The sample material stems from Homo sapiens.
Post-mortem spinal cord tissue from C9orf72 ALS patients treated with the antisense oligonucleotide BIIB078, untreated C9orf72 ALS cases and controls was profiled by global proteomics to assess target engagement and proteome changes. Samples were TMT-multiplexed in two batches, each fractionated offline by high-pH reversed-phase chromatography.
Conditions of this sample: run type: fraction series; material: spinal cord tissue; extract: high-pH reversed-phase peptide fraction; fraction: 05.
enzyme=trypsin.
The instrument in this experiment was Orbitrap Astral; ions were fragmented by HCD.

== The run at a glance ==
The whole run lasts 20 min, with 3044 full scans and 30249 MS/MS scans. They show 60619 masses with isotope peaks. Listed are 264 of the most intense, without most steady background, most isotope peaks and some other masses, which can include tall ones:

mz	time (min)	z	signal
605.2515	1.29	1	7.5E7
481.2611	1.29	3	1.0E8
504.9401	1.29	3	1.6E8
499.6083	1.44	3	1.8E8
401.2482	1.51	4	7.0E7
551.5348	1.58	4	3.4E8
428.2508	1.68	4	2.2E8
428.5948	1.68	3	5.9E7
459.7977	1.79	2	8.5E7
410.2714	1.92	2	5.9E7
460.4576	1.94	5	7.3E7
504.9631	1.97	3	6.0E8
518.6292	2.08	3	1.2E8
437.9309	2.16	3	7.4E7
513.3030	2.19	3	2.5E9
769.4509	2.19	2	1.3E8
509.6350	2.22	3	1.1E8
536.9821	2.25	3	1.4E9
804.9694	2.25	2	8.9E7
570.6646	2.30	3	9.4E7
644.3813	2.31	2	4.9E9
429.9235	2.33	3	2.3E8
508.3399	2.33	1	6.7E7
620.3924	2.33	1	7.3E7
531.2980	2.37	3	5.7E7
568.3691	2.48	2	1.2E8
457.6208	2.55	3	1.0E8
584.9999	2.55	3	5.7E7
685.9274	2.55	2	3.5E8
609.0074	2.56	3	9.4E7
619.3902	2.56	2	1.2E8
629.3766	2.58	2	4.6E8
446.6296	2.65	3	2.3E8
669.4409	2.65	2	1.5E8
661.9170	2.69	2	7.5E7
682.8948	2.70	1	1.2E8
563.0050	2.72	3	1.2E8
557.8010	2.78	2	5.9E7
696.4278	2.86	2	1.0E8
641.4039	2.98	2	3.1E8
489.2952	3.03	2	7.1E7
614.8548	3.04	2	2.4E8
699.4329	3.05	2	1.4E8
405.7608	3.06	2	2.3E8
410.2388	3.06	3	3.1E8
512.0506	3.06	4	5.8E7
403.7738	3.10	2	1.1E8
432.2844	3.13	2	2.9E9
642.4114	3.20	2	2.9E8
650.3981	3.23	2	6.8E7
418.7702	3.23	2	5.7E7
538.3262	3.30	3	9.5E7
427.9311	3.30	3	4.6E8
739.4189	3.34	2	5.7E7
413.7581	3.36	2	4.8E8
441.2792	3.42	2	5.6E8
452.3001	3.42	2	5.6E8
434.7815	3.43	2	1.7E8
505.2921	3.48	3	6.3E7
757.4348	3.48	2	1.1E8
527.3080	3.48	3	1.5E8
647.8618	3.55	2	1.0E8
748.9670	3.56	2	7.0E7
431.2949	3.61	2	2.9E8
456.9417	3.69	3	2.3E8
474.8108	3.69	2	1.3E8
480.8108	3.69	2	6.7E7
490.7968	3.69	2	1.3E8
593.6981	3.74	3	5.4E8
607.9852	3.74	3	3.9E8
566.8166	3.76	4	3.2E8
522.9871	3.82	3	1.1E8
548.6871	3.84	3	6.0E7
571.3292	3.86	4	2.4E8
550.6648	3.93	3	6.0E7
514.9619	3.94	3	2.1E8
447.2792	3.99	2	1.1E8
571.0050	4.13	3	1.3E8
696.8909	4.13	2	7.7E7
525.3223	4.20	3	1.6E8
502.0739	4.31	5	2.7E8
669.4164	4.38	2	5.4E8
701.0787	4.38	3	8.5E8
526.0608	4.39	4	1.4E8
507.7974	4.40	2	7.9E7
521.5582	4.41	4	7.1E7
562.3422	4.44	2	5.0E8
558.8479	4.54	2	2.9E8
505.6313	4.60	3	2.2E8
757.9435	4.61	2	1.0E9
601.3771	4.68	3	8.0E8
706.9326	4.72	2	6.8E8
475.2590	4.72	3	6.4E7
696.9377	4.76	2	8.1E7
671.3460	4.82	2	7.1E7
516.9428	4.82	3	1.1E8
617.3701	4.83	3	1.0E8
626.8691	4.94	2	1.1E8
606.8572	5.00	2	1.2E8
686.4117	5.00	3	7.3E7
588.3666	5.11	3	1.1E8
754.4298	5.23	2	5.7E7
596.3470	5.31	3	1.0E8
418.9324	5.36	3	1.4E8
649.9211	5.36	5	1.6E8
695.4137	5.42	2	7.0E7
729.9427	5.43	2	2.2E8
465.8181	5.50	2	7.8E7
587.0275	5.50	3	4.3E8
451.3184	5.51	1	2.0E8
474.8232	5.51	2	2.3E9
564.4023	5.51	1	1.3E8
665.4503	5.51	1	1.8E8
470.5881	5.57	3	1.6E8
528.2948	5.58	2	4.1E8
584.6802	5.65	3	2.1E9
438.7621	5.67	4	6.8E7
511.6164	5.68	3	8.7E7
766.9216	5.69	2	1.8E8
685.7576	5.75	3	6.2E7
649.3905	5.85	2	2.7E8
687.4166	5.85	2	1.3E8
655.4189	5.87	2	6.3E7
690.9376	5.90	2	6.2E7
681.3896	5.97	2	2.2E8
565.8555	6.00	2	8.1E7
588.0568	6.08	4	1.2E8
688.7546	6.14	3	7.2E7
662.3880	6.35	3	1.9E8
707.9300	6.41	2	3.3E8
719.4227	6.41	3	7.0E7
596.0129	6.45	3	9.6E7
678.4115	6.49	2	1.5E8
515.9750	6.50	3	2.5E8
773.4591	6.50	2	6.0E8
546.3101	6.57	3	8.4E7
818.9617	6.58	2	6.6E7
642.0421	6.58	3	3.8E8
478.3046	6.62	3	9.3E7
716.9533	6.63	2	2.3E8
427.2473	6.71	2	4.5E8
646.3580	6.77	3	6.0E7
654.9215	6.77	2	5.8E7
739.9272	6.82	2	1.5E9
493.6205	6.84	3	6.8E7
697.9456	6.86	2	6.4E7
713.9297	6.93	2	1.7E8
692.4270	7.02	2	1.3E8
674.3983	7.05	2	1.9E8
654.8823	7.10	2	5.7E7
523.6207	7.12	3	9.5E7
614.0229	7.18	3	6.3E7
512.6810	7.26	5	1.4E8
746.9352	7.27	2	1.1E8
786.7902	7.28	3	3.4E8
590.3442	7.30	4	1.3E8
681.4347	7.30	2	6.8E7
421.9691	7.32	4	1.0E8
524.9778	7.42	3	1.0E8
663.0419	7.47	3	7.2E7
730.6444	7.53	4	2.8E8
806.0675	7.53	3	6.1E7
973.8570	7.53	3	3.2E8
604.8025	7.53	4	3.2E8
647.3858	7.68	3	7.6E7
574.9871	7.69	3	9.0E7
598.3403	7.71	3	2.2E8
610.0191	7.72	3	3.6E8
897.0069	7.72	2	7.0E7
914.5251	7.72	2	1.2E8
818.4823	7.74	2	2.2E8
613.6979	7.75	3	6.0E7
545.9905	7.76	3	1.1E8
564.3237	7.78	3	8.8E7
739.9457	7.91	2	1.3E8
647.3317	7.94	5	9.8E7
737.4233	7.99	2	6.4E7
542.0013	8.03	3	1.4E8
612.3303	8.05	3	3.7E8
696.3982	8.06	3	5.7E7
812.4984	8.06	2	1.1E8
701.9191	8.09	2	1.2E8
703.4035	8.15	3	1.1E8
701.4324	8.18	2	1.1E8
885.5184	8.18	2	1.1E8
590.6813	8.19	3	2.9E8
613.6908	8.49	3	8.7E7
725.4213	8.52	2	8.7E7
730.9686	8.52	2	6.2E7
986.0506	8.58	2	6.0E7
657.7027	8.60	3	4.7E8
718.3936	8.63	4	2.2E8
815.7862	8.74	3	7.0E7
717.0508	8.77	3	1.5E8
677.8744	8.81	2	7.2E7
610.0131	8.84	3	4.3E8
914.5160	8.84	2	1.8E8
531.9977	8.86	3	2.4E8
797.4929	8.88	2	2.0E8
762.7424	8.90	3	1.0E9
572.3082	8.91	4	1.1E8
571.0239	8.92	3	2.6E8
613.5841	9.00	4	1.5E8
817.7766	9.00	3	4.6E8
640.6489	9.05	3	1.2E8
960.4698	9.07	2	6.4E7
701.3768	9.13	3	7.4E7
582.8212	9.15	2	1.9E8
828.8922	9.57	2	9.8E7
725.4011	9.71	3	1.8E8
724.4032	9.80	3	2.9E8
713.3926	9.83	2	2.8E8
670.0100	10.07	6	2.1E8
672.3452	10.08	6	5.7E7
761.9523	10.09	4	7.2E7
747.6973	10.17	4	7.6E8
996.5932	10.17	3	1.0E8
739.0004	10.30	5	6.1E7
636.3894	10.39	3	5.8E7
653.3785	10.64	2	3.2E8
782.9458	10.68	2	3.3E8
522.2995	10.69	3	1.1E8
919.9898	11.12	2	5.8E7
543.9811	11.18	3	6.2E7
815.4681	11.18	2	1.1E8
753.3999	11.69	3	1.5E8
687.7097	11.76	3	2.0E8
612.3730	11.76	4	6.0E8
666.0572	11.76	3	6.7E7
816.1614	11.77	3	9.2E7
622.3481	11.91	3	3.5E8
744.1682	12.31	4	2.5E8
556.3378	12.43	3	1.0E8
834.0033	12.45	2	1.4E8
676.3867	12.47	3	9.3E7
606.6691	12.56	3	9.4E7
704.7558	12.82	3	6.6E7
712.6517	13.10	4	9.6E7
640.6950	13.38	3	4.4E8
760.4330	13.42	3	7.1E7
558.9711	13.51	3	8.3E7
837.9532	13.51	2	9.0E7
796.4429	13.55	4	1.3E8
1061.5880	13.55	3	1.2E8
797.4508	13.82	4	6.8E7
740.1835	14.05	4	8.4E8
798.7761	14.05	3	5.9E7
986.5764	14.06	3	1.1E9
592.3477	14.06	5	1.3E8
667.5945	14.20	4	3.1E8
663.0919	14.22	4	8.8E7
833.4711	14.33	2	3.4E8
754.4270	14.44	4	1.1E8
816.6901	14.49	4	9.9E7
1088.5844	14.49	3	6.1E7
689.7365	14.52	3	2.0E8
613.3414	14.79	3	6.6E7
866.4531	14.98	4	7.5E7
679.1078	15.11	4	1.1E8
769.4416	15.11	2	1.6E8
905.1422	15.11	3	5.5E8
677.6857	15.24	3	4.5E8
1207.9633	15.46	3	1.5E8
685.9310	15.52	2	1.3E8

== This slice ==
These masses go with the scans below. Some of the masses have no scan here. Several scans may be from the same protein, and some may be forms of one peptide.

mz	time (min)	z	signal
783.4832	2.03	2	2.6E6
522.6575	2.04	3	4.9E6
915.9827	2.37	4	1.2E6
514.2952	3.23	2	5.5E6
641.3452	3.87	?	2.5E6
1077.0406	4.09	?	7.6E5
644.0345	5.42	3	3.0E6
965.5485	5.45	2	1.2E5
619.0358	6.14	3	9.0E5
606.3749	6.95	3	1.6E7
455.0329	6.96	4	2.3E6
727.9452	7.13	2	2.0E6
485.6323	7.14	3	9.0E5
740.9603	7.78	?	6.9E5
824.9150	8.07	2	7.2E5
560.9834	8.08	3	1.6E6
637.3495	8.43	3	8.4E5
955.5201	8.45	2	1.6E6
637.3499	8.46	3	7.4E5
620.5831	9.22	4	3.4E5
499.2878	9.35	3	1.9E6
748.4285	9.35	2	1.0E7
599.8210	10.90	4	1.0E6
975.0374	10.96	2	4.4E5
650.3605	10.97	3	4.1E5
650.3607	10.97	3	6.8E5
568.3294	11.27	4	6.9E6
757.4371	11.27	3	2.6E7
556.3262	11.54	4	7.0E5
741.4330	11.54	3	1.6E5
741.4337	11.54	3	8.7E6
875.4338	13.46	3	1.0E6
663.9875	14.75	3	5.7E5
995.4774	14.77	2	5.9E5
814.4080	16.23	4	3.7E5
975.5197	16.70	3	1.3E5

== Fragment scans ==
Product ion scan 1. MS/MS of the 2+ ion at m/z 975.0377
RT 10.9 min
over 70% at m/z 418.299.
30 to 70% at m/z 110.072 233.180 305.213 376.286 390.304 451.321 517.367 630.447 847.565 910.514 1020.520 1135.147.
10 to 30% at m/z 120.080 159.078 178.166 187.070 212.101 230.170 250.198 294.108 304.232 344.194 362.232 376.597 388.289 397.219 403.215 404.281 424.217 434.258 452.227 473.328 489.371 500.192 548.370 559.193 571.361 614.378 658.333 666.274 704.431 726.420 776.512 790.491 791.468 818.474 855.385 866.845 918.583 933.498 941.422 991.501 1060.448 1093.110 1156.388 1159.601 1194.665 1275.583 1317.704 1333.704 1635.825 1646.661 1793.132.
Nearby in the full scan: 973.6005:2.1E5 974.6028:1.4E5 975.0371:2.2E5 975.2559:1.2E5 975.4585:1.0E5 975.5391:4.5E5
First choice: (tmtpro)-LVIC(cam)PDEGFYK(tmtpro) (firm, 98%)
Matched peaks:
m/z 120.08: imm(F)
m/z 305.21: intact tag
m/z 390.30: a1
m/z 418.30: b1
m/z 451.32: y1
m/z 489.37: a2
m/z 517.37: b2
m/z 614.38: y2
m/z 630.45: b3
m/z 790.49: b4
m/z 818.47: y4
m/z 1159.60: y7
m/z 1317.70: b9-H2O

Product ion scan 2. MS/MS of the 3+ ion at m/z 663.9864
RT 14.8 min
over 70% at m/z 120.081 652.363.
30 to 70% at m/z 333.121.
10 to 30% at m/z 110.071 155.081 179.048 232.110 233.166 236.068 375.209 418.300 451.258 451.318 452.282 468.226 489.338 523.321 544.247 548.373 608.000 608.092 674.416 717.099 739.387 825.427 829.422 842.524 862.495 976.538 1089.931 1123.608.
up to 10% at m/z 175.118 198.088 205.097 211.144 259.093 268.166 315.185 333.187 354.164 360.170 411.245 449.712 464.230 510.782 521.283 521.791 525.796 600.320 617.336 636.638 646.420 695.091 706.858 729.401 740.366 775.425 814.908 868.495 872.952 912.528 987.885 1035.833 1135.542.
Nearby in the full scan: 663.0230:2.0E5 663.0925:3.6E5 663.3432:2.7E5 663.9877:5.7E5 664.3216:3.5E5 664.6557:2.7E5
First choice: (tmtpro)-FAEPIGGFQC(cam)VFPGC(cam) (firm, 99%)
Matched peaks:
m/z 120.08: imm(F)
m/z 179.05: y1
m/z 236.07: y2
m/z 268.17: internal-PIG
m/z 333.12: y3
m/z 452.28: b1
m/z 523.32: b2
m/z 652.36: b3
m/z 862.50: b5
m/z 976.54: b7
m/z 1123.61: b8

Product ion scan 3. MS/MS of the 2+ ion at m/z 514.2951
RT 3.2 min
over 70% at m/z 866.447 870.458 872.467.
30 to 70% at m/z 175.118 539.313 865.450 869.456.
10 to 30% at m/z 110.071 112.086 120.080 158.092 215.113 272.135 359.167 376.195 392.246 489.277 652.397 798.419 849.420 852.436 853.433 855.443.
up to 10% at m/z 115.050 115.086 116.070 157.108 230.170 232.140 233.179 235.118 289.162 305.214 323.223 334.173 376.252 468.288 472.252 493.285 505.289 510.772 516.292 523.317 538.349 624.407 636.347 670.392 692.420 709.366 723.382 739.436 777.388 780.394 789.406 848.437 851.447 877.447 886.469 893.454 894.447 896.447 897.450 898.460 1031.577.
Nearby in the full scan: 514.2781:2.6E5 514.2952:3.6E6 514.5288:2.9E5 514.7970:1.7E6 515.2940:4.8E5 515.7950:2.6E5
First choice: (tmtpro)-SFLSGGR (firm, 99%)
Matched peaks:
m/z 112.09: imm(R-NH3)
m/z 120.08: imm(F)
m/z 157.11: y1-H2O
m/z 158.09: y1-NH3
m/z 175.12: y1
m/z 215.11: y2-NH3
m/z 232.14: y2
m/z 272.14: y3-NH3
m/z 289.16: y3
m/z 305.21: intact tag
m/z 359.17: y4-NH3
m/z 376.20: y4
m/z 392.25: b1
m/z 472.25: y5-NH3
m/z 489.28: y5
m/z 505.29: p-H2O^2
m/z 539.31: b2
m/z 624.41: a3
m/z 636.35: y6
m/z 652.40: b3
m/z 739.44: b4

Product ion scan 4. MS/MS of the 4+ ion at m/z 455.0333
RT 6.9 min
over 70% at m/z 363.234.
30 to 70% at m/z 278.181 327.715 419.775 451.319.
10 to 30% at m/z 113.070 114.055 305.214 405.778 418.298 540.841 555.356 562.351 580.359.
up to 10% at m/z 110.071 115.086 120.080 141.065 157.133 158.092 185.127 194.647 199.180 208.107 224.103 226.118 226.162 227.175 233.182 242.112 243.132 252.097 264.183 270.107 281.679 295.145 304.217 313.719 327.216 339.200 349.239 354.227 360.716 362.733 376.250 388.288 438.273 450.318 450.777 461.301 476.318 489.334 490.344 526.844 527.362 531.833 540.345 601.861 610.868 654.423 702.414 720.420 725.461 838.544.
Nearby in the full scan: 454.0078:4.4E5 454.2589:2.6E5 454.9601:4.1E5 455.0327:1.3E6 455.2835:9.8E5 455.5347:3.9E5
First choice: (tmtpro)-LHVAILEREK(tmtpro) isolated at M+1 (good, 90%)
Matched peaks:
m/z 110.07: imm(H)
m/z 157.13: internal-AI-CO
m/z 185.13: internal-AI
m/z 199.18: internal-IL-CO
m/z 226.16: y1^2
m/z 227.18: internal-IL
m/z 243.13: internal-LE
m/z 278.18: b2^2
m/z 281.68: y2-H2O^2
m/z 305.21: intact tag
m/z 327.72: b3^2
m/z 354.23: b4-H2O^2
m/z 363.23: b4^2
m/z 418.30: b1
m/z 419.78: b5^2
m/z 451.32: y1
m/z 476.32: b6^2
m/z 527.36: a2
m/z 531.83: b7-H2O^2
m/z 540.84: b7^2
m/z 555.36: b2
m/z 562.35: y2-H2O
m/z 580.36: y2
m/z 654.42: b3
m/z 725.46: b4
m/z 838.54: b5

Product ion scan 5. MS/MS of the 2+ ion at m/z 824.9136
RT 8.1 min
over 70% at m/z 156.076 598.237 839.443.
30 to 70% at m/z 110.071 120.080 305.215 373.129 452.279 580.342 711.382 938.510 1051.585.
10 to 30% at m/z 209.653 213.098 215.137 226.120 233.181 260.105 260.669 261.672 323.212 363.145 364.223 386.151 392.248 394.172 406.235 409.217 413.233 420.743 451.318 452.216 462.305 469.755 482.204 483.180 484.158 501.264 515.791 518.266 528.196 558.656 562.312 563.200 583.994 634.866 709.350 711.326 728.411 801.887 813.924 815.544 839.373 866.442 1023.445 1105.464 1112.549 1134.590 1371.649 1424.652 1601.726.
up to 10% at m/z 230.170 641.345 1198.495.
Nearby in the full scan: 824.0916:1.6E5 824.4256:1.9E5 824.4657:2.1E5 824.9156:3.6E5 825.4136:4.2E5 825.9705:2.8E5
First choice: (tmtpro)-FQMQVLPQC(cam)GH (firm, 99%)
Matched peaks:
m/z 110.07: imm(H)
m/z 120.08: imm(F)
m/z 156.08: y1
m/z 213.10: y2
m/z 226.12: internal-PQ
m/z 260.11: internal-QM
m/z 305.22: intact tag
m/z 373.13: y3
m/z 386.15: internal-PQC(cam)
m/z 452.28: b1
m/z 483.18: y4-H2O
m/z 484.16: y4-NH3
m/z 580.34: b2
m/z 598.24: y5
m/z 711.33: y6
m/z 711.38: b3
m/z 839.44: b4
m/z 938.51: b5
m/z 1051.59: b6

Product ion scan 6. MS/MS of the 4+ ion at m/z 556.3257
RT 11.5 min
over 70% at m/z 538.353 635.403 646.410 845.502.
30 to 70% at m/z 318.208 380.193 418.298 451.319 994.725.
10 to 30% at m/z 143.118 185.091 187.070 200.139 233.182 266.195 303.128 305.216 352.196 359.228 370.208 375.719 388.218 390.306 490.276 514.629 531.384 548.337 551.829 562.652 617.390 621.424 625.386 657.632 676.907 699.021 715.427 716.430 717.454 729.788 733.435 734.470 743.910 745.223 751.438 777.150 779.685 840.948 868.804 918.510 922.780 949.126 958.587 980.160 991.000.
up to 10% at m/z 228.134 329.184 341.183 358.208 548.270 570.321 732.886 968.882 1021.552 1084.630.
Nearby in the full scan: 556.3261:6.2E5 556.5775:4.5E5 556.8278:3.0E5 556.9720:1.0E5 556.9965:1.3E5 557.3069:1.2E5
First choice: (tmtpro)-LLDAQLSTGGIVDPSK(tmtpro) (firm, 99%)
Matched peaks:
m/z 185.09: internal-PS
m/z 187.07: internal-DA
m/z 228.13: internal-GGI
m/z 303.13: internal-STGG
m/z 305.22: intact tag
m/z 318.21: y3^2
m/z 329.18: internal-QLS
m/z 375.72: y4^2
m/z 390.31: a1
m/z 418.30: b1
m/z 451.32: y1
m/z 531.38: b2
m/z 538.35: y2
m/z 551.83: p-H2O^4
m/z 617.39: y3-H2O
m/z 635.40: y3
m/z 646.41: b3
m/z 717.45: b4
m/z 845.50: b5
m/z 958.59: b6

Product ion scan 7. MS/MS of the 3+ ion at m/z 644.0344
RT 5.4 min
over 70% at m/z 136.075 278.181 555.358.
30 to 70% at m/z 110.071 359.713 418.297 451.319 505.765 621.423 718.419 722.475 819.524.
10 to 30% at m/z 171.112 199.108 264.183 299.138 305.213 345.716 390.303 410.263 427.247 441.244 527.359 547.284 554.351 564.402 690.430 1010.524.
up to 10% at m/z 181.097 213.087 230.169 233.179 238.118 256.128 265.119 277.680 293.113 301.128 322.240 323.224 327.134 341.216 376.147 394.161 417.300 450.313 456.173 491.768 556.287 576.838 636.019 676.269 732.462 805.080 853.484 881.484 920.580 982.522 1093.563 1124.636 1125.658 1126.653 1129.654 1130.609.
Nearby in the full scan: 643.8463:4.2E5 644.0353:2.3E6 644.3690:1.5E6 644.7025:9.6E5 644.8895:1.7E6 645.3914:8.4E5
First choice: (tmtpro)-LHYYETPTGIK(tmtpro) (firm, 99%)
Matched peaks:
m/z 110.07: imm(H)
m/z 136.08: imm(Y)
m/z 171.11: internal-GI
m/z 181.10: internal-TP-H2O
m/z 199.11: internal-TP
m/z 238.12: internal-PTG-H2O
m/z 256.13: internal-PTG
m/z 265.12: internal-YE-CO
m/z 278.18: b2^2
m/z 293.11: internal-YE
m/z 299.14: internal-YY-CO
m/z 301.13: internal-HY
m/z 305.21: intact tag
m/z 327.13: internal-YY
m/z 359.71: b3^2
m/z 376.15: internal-YET-H2O
m/z 390.30: a1
m/z 394.16: internal-YET
m/z 410.26: y5^2
m/z 418.30: b1
m/z 441.24: b4^2
m/z 451.32: y1
m/z 456.17: internal-YYE
m/z 505.77: b5^2
m/z 527.36: a2
m/z 547.28: b6-H2O^2
m/z 555.36: b2
m/z 556.29: b6^2
m/z 564.40: y2
m/z 621.42: y3
m/z 690.43: a3
m/z 718.42: b3
m/z 722.48: y4
m/z 819.52: y5
m/z 853.48: a4
m/z 881.48: b4
m/z 1010.52: b5
m/z 1093.56: b6-H2O

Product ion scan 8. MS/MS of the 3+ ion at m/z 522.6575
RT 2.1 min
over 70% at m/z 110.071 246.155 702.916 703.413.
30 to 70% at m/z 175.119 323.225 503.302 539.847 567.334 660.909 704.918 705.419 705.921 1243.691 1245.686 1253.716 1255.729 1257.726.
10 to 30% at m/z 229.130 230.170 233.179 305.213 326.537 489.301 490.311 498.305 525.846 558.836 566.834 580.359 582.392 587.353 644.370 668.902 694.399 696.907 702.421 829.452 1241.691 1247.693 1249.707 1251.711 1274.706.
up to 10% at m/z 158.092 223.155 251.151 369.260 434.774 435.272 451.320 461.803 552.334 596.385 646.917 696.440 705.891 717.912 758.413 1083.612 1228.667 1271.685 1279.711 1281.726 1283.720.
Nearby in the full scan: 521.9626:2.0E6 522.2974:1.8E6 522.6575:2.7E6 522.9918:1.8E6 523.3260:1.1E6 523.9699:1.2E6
First choice: (tmtpro)-K(tmtpro)ANGVLEAR (firm, 99%)
Matched peaks:
m/z 158.09: y1-NH3
m/z 175.12: y1
m/z 229.13: y2-NH3
m/z 246.16: y2
m/z 305.21: intact tag
m/z 369.26: b1^2
m/z 461.80: b3^2
m/z 490.31: b4^2
m/z 539.85: b5^2
m/z 587.35: y5
m/z 596.39: b6^2
m/z 644.37: y6
m/z 660.91: b7^2
m/z 758.41: y7
m/z 829.45: y8

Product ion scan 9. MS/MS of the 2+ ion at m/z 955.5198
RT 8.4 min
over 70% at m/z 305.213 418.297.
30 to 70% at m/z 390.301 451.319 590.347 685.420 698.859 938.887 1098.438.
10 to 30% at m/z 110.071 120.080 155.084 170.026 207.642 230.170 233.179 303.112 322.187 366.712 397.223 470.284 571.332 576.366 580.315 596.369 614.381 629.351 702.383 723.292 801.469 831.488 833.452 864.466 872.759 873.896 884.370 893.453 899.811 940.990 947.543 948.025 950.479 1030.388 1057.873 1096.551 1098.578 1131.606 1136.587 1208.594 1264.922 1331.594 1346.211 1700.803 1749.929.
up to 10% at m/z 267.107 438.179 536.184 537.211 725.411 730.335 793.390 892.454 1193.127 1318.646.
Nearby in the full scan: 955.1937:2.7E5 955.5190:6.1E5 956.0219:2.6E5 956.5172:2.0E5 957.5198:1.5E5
First choice: (tmtpro)-IGDGMNAYVAYK(tmtpro) (firm, 99%)
Matched peaks:
m/z 303.11: internal-GMN
m/z 305.21: intact tag
m/z 390.30: a1
m/z 418.30: b1
m/z 451.32: y1
m/z 590.35: b3
m/z 596.37: y2-H2O
m/z 614.38: y2
m/z 629.35: b4-H2O
m/z 685.42: y3
m/z 892.45: b6
m/z 947.54: y5
m/z 1208.59: b9-NH3

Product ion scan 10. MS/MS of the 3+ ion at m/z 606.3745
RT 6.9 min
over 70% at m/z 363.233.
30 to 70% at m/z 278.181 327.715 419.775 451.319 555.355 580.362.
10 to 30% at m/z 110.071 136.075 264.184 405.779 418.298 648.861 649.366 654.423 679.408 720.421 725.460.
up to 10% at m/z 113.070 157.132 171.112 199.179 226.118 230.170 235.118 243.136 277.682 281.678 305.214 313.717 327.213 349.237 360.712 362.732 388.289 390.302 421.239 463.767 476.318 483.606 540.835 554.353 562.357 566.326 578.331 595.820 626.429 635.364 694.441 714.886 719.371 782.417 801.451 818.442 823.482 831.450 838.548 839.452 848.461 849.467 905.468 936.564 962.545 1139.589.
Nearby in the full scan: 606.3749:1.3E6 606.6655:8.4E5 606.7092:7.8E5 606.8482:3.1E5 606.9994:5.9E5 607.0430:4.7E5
First choice: (tmtpro)-LHVAILER(cit)EK(tmtpro) (good, 90%)
Matched peaks:
m/z 110.07: imm(H)
m/z 171.11: internal-VA
m/z 278.18: b2^2
m/z 281.68: y2-H2O^2
m/z 305.21: intact tag
m/z 327.72: b3^2
m/z 360.71: y3-NH3^2
m/z 363.23: b4^2
m/z 390.30: a1
m/z 418.30: b1
m/z 419.78: b5^2
m/z 451.32: y1
m/z 476.32: b6^2
m/z 540.84: b7^2
m/z 555.36: b2
m/z 580.36: y2
m/z 626.43: a3
m/z 654.42: b3
m/z 720.42: y3-NH3
m/z 725.46: b4
m/z 838.55: b5
m/z 849.47: y4-NH3
m/z 962.55: y5-NH3

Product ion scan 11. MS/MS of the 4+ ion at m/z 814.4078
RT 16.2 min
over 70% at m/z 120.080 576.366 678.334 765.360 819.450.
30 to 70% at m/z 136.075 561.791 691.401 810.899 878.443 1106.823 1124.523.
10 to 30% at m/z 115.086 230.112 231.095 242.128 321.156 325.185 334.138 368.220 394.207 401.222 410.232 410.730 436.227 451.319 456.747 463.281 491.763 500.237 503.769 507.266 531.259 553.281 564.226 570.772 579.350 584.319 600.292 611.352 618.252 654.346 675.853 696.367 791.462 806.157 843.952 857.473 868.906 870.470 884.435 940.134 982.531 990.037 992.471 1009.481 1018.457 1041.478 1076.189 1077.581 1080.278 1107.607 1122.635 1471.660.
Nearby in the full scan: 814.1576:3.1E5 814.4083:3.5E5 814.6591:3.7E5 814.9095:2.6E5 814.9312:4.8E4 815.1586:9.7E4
First choice: (tmtpro)-SALDQYRAGTLSITEFADMLSGNAGGFR isolated at M+2 (good, 90%)
Matched peaks:
m/z 120.08: imm(F)
m/z 136.08: imm(Y)
m/z 230.11: internal-AGT
m/z 231.10: internal-TE
m/z 334.14: internal-FAD
m/z 436.23: y4
m/z 463.28: b2
m/z 507.27: y5
m/z 576.37: b3
m/z 675.85: b10-NH3^2
m/z 678.33: y7
m/z 691.40: b4
m/z 765.36: y8
m/z 819.45: b5
m/z 878.44: y9
m/z 982.53: b6
m/z 992.47: y10-NH3
m/z 1009.48: y10
m/z 1124.52: y11
m/z 1471.66: y14

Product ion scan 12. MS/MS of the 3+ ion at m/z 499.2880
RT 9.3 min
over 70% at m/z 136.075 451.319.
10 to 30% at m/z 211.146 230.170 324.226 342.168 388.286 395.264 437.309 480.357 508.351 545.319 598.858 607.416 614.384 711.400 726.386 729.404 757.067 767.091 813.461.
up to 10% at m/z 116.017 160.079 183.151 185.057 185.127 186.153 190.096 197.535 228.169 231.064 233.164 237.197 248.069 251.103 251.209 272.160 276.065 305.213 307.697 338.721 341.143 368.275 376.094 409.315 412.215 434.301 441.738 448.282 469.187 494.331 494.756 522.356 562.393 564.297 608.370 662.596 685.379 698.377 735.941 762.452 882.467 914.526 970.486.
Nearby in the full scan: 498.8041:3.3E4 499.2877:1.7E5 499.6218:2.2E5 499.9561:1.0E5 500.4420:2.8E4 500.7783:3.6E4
First choice: LPLLAVC(cam)DYK(tmtpro) (firm, 99%)
Matched peaks:
m/z 136.08: imm(Y)
m/z 183.15: a2
m/z 185.13: internal-LA
m/z 211.15: b2
m/z 248.07: internal-C(cam)D-CO
m/z 276.07: internal-C(cam)D
m/z 305.21: intact tag
m/z 307.70: y2^2
m/z 324.23: b3
m/z 395.26: internal-PLLA
m/z 409.32: a4
m/z 434.30: y1-NH3
m/z 437.31: b4
m/z 451.32: y1
m/z 480.36: a5
m/z 494.33: internal-PLLAV
m/z 494.76: y5^2
m/z 508.35: b5
m/z 607.42: b6
m/z 614.38: y2
m/z 711.40: y3-H2O
m/z 729.40: y3
m/z 882.47: b8
m/z 970.49: y5-H2O

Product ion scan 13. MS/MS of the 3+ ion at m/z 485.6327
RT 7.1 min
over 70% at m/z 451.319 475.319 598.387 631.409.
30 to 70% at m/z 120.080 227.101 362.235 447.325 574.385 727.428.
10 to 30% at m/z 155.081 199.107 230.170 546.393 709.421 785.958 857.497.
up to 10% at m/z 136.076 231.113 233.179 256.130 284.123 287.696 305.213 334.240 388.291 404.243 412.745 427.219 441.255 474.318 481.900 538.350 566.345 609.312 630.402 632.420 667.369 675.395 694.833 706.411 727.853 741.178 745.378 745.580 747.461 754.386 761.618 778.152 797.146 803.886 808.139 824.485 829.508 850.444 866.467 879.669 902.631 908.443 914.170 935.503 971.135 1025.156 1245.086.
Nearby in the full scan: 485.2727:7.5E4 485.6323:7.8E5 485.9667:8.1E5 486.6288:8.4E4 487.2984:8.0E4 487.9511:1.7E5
First choice: (tmtpro)-GIVGPEFK(tmtpro) (firm, 99%)
Matched peaks:
m/z 120.08: imm(F)
m/z 155.08: internal-GP
m/z 199.11: internal-PE-CO
m/z 227.10: internal-PE
m/z 284.12: internal-GPE
m/z 305.21: intact tag
m/z 334.24: a1
m/z 362.24: b1
m/z 412.75: y4^2
m/z 441.26: y5^2
m/z 447.33: a2
m/z 451.32: y1
m/z 475.32: b2
m/z 546.39: a3
m/z 574.39: b3
m/z 598.39: y2
m/z 631.41: b4
m/z 709.42: y3-H2O
m/z 727.43: y3
m/z 824.49: y4
m/z 829.51: a6
m/z 857.50: b6

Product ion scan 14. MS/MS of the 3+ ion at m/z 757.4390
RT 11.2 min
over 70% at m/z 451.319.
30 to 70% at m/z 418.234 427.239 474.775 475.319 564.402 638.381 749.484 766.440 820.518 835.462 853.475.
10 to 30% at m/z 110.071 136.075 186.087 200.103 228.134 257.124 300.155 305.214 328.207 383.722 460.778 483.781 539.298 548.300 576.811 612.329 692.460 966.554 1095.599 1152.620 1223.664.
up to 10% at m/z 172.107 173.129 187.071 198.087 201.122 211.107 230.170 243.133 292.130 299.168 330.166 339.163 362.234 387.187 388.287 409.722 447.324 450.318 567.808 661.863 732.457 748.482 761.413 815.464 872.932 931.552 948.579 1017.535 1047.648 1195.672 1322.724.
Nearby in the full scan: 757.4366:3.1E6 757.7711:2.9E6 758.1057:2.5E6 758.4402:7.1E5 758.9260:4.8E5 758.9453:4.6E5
First choice: (tmtpro)-GIYQSLEGAVQAGQLK(tmtpro) (firm, 99%)
Matched peaks:
m/z 136.08: imm(Y)
m/z 172.11: internal-QA-CO
m/z 173.13: internal-SL-CO
m/z 186.09: internal-GQ
m/z 187.07: internal-EG
m/z 200.10: internal-QA
m/z 201.12: internal-SL
m/z 228.13: internal-VQ
m/z 243.13: internal-LE
m/z 257.12: internal-QAG
m/z 292.13: internal-YQ
m/z 299.17: internal-AVQ
m/z 300.16: internal-LEG
m/z 305.21: intact tag
m/z 330.17: internal-SLE
m/z 362.23: b1
m/z 387.19: internal-SLEG
m/z 447.32: a2
m/z 451.32: y1
m/z 475.32: b2
m/z 564.40: y2
m/z 638.38: b3
m/z 692.46: y3
m/z 732.46: y4-NH3
m/z 749.48: y4
m/z 766.44: b4
m/z 820.52: y5
m/z 835.46: b5-H2O
m/z 853.48: b5
m/z 931.55: y6-NH3
m/z 948.58: y6
m/z 966.55: b6
m/z 1047.65: y7
m/z 1095.60: b7
m/z 1152.62: b8
m/z 1223.66: b9
m/z 1322.72: b10

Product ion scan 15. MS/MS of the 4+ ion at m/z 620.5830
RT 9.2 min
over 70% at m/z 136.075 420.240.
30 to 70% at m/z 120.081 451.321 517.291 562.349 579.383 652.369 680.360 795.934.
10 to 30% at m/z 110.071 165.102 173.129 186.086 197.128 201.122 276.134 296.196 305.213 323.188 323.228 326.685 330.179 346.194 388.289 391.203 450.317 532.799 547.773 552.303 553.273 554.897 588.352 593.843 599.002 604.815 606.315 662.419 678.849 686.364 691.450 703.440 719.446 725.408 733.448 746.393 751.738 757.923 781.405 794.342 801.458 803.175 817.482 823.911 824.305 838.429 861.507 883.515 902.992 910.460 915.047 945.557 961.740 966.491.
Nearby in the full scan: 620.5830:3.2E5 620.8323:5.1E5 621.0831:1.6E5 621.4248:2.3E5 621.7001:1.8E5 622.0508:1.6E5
First choice: (tmtpro)-DPYTGQQISLFQAM(ox)QK(tmtpro) (firm, 99%)
Matched peaks:
m/z 120.08: imm(F)
m/z 136.08: imm(Y)
m/z 173.13: internal-IS-CO
m/z 186.09: internal-GQ
m/z 201.12: internal-IS
m/z 276.13: internal-FQ
m/z 305.21: intact tag
m/z 420.24: b1
m/z 451.32: y1
m/z 517.29: b2
m/z 562.35: y2-NH3
m/z 579.38: y2
m/z 652.37: a3
m/z 662.42: y3-CH4SO
m/z 680.36: b3
m/z 781.41: b4
m/z 838.43: b5
m/z 966.49: b6

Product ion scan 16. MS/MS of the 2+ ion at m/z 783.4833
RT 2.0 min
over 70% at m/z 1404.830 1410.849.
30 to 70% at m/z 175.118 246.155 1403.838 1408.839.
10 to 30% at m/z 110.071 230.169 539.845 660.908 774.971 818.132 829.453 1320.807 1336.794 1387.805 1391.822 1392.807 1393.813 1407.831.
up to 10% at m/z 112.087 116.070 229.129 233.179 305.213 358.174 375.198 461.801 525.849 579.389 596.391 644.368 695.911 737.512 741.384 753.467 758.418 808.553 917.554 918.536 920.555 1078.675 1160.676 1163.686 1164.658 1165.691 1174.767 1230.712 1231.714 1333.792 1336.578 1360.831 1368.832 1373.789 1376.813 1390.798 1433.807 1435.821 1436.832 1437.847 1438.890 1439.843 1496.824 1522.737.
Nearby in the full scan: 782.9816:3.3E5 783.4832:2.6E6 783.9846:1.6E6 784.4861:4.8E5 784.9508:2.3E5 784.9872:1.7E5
Same neutral mass as scan 8, at another charge and at about the same time. Shared peaks include scan 8's b5^2, b6^2, b7^2, y1, y2, y6, y7 and y8.
First choice: (tmtpro)-K(tmtpro)ANGVLEAR (firm, 99%)
Matched peaks:
m/z 112.09: imm(R-NH3)
m/z 175.12: y1
m/z 229.13: y2-NH3
m/z 246.16: y2
m/z 305.21: intact tag
m/z 358.17: y3-NH3
m/z 375.20: y3
m/z 539.85: b5^2
m/z 596.39: b6^2
m/z 644.37: y6
m/z 660.91: b7^2
m/z 737.51: b1
m/z 741.38: y7-NH3
m/z 758.42: y7
m/z 774.97: p-NH3^2
m/z 808.55: b2
m/z 829.45: y8
m/z 1078.68: b5
m/z 1320.81: b7

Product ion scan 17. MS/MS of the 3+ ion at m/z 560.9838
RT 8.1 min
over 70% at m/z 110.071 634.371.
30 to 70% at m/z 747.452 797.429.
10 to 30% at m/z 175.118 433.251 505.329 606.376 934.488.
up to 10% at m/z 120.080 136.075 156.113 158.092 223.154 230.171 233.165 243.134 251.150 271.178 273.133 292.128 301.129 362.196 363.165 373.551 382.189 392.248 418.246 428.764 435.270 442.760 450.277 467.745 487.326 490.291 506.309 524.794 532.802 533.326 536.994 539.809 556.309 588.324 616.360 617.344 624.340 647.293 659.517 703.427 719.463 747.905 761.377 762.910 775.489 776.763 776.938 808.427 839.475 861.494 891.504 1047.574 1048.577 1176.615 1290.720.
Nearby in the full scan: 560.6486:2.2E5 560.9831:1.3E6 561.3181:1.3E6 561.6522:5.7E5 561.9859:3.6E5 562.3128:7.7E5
First choice: (tmtpro)-SLELHYQAFLR (firm, 99%)
Matched peaks:
m/z 110.07: imm(H)
m/z 120.08: imm(F)
m/z 136.08: imm(Y)
m/z 158.09: y1-NH3
m/z 175.12: y1
m/z 223.15: internal-LH-CO
m/z 243.13: internal-LE
m/z 251.15: internal-LH
m/z 271.18: y2-NH3
m/z 273.13: internal-HY-CO
m/z 292.13: internal-YQ
m/z 301.13: internal-HY
m/z 363.17: internal-YQA
m/z 392.25: b1
m/z 418.25: y3-NH3
m/z 435.27: y3
m/z 442.76: b5^2
m/z 467.75: y7^2
m/z 505.33: b2
m/z 506.31: y4
m/z 588.32: b7^2
m/z 606.38: a3
m/z 616.36: b3-H2O
m/z 617.34: y5-NH3
m/z 634.37: b3
m/z 719.46: a4
m/z 747.45: b4
m/z 797.43: y6
m/z 934.49: y7
m/z 1047.57: b6
m/z 1176.62: y9

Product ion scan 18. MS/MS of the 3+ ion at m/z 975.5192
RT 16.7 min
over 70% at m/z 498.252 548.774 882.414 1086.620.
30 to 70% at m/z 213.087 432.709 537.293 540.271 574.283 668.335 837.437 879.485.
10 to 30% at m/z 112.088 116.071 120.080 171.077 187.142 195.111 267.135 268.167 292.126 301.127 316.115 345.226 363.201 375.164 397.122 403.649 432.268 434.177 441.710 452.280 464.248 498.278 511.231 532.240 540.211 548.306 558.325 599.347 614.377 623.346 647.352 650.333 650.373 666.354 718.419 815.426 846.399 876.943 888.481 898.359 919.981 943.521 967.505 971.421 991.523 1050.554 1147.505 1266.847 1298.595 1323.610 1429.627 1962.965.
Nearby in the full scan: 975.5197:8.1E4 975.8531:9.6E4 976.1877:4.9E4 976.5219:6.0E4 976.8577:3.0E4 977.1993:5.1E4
First choice: (tmtpro)-TEMTDLTSDLLGSGIPFLDYK(tmtpro) (tentative, 50%); something unlisted (tentative, 50%)
Matched peaks:
m/z 120.08: imm(F)
m/z 614.38: y2
m/z 666.35: b3
m/z 882.41: b5
m/z 1086.62: y6
m/z 1298.60: b9

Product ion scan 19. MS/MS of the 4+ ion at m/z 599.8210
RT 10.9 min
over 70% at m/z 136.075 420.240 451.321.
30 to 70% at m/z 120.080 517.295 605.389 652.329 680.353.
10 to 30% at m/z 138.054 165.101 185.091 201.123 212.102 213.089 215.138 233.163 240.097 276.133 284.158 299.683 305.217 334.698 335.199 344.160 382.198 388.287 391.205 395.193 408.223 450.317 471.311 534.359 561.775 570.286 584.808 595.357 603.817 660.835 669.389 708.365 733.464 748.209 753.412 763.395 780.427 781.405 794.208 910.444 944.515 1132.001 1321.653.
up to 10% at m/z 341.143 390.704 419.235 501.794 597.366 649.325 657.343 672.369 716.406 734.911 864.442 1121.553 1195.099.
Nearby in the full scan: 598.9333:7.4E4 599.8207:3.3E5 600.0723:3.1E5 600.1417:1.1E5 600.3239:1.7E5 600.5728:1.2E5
First choice: (tmtpro)-DPYTEQTISLFQAM(ox)K(tmtpro) (firm, 99%)
Matched peaks:
m/z 120.08: imm(F)
m/z 136.08: imm(Y)
m/z 201.12: internal-IS
m/z 215.14: internal-TI
m/z 276.13: internal-FQ
m/z 299.68: y2^2
m/z 335.20: y3^2
m/z 420.24: b1
m/z 451.32: y1
m/z 517.30: b2
m/z 605.39: y3-CH4SO
m/z 669.39: y3
m/z 680.35: b3
m/z 734.91: y10-H2O^2
m/z 753.41: a4
m/z 763.40: b4-H2O
m/z 780.43: y4-NH3
m/z 781.41: b4
m/z 910.44: b5
m/z 944.52: y5
m/z 1321.65: b9-H2O

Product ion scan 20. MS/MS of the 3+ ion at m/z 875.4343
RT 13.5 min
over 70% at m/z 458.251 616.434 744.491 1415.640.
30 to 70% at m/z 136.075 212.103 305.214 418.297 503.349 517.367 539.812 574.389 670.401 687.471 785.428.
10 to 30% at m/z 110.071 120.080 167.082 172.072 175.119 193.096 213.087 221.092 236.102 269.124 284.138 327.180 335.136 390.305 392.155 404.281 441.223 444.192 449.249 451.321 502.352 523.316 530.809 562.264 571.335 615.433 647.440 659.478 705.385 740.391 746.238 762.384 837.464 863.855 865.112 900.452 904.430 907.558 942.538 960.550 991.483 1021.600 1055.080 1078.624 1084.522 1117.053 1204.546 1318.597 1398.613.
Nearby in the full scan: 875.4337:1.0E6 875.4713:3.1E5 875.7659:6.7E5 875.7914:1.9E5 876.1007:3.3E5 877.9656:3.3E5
First choice: (tmtpro)-IVGIGYNGMPNGC(cam)SDDVLPWR (firm, 99%)
Matched peaks:
m/z 136.08: imm(Y)
m/z 172.07: internal-NG
m/z 175.12: y1
m/z 193.10: internal-GY-CO
m/z 212.10: internal-PN
m/z 221.09: internal-GY
m/z 269.12: internal-PNG
m/z 284.14: internal-PW
m/z 305.21: intact tag
m/z 335.14: internal-GYN
m/z 390.31: a1
m/z 392.16: internal-GYNG
m/z 418.30: b1
m/z 441.22: y3-NH3
m/z 458.25: y3
m/z 517.37: b2
m/z 571.34: y4
m/z 574.39: b3
m/z 659.48: a4
m/z 670.40: y5
m/z 687.47: b4
m/z 744.49: b5
m/z 785.43: y6
m/z 900.45: y7
m/z 907.56: b6
m/z 1021.60: b7
m/z 1078.62: b8
m/z 1204.55: y10
m/z 1318.60: y11
m/z 1398.61: y12-NH3
m/z 1415.64: y12

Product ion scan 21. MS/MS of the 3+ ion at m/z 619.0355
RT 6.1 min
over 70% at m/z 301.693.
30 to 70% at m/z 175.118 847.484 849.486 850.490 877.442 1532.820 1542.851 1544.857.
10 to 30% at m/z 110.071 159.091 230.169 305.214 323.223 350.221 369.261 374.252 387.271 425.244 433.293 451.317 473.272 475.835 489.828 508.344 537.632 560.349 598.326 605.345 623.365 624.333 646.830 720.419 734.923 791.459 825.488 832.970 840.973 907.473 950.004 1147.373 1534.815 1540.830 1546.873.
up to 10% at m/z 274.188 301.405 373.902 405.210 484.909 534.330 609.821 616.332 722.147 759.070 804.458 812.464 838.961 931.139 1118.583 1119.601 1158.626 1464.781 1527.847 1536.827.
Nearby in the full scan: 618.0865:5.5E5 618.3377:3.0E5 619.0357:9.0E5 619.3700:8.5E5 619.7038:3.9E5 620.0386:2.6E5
First choice: (tmtpro)-K(tmtpro)QITMEELVR (firm, 99%)
Matched peaks:
m/z 175.12: y1
m/z 274.19: y2
m/z 305.21: intact tag
m/z 369.26: b1^2
m/z 387.27: y3
m/z 433.29: b2^2
m/z 489.83: b3^2
m/z 734.92: b7^2
m/z 791.46: b8^2
m/z 877.44: y7
m/z 1118.58: y9

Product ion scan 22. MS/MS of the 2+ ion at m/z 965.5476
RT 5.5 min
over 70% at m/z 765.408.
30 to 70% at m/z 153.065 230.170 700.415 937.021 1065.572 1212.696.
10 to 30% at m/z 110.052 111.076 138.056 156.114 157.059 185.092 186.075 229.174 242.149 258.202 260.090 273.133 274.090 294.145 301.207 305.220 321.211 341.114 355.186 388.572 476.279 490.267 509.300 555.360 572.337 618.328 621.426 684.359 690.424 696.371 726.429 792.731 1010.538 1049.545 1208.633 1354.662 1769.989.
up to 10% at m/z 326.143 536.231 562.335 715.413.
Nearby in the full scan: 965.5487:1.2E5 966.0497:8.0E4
Same neutral mass as scan 7, in a different charge state and at about the same time. Recurring here: that scan's b2, b5 and y3.
First choice: (tmtpro)-LHYYETPTGIK(tmtpro) (firm, 98%)
Matched peaks:
m/z 555.36: b2
m/z 621.43: y3
m/z 690.42: a3
m/z 700.42: b3-H2O
m/z 1010.54: b5
m/z 1208.63: b7
m/z 1212.70: y8

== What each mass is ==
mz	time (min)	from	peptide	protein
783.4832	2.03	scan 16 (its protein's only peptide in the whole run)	(tmtpro)-K(tmtpro)ANGVLEAR	SLC44A2 (rests on one peptide)
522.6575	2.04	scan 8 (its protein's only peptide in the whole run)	(tmtpro)-K(tmtpro)ANGVLEAR	SLC44A2 (rests on one peptide)
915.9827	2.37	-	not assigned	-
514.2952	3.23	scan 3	(tmtpro)-SFLSGGR	PLXNB1
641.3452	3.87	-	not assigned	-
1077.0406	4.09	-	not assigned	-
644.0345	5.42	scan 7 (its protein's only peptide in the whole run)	(tmtpro)-LHYYETPTGIK(tmtpro)	TRAPPC1 (rests on one peptide)
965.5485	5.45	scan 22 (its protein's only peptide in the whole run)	(tmtpro)-LHYYETPTGIK(tmtpro)	TRAPPC1 (rests on one peptide)
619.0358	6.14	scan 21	(tmtpro)-K(tmtpro)QITMEELVR	PLEC
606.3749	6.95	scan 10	(tmtpro)-LHVAILER(cit)EK(tmtpro)	PLEC
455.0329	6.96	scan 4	(tmtpro)-LHVAILEREK(tmtpro) isolated at M+1	PLEC
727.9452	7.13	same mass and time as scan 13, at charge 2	(tmtpro)-GIVGPEFK(tmtpro)	PLEC
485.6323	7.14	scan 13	(tmtpro)-GIVGPEFK(tmtpro)	PLEC
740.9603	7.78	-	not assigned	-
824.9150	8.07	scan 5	(tmtpro)-FQMQVLPQC(cam)GH	PPME1
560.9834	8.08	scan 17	(tmtpro)-SLELHYQAFLR	PLEC
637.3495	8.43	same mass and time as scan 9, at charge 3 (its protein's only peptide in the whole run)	(tmtpro)-IGDGMNAYVAYK(tmtpro)	SNX1 (rests on one peptide)
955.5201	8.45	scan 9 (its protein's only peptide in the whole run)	(tmtpro)-IGDGMNAYVAYK(tmtpro)	SNX1 (rests on one peptide)
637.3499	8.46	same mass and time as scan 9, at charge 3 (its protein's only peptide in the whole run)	(tmtpro)-IGDGMNAYVAYK(tmtpro)	SNX1 (rests on one peptide)
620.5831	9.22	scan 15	(tmtpro)-DPYTGQQISLFQAM(ox)QK(tmtpro)	PLEC (or a close relative)
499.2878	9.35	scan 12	LPLLAVC(cam)DYK(tmtpro)	PLEC
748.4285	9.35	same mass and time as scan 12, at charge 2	LPLLAVC(cam)DYK(tmtpro)	PLEC
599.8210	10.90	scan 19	(tmtpro)-DPYTEQTISLFQAM(ox)K(tmtpro)	PLEC
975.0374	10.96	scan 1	(tmtpro)-LVIC(cam)PDEGFYK(tmtpro)	UBE2M
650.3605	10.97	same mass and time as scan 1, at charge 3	(tmtpro)-LVIC(cam)PDEGFYK(tmtpro)	UBE2M
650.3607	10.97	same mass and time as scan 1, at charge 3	(tmtpro)-LVIC(cam)PDEGFYK(tmtpro)	UBE2M
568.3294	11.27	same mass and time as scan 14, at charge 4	(tmtpro)-GIYQSLEGAVQAGQLK(tmtpro)	PLEC
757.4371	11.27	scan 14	(tmtpro)-GIYQSLEGAVQAGQLK(tmtpro)	PLEC
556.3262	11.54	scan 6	(tmtpro)-LLDAQLSTGGIVDPSK(tmtpro)	PLEC
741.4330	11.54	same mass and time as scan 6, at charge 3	(tmtpro)-LLDAQLSTGGIVDPSK(tmtpro)	PLEC
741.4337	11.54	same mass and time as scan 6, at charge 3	(tmtpro)-LLDAQLSTGGIVDPSK(tmtpro)	PLEC
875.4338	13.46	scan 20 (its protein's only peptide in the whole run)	(tmtpro)-IVGIGYNGMPNGC(cam)SDDVLPWR	DCTD (rests on one peptide)
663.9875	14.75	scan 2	(tmtpro)-FAEPIGGFQC(cam)VFPGC(cam)	PPME1
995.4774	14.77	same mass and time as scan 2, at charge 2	(tmtpro)-FAEPIGGFQC(cam)VFPGC(cam)	PPME1
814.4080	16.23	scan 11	(tmtpro)-SALDQYRAGTLSITEFADMLSGNAGGFR isolated at M+2	PLEC
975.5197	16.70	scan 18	(tmtpro)-TEMTDLTSDLLGSGIPFLDYK(tmtpro) (uncertain)	PLXNB1, if the peptide is right

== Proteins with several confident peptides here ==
- Scans 2 and 5: 2 peptides of Protein phosphatase methylesterase 1 (PPME1, Q9Y570). These scans cover residues 339-349 and 372-386 of its 386 residues.
- Scans 4, 6, 10, 11, 12, 13, 14, 15, 17, 19 and 21: 10 peptides of Plectin (PLEC, Q15149). These scans cover residues 478-493, 510-519, 944-953, 1065-1075, 2916-2931, 3270-3285, 3910-3924, 4027-4036, 4131-4138 and 4354-4381 of its 4684 residues. 1 of the peptides could also come from a close relative.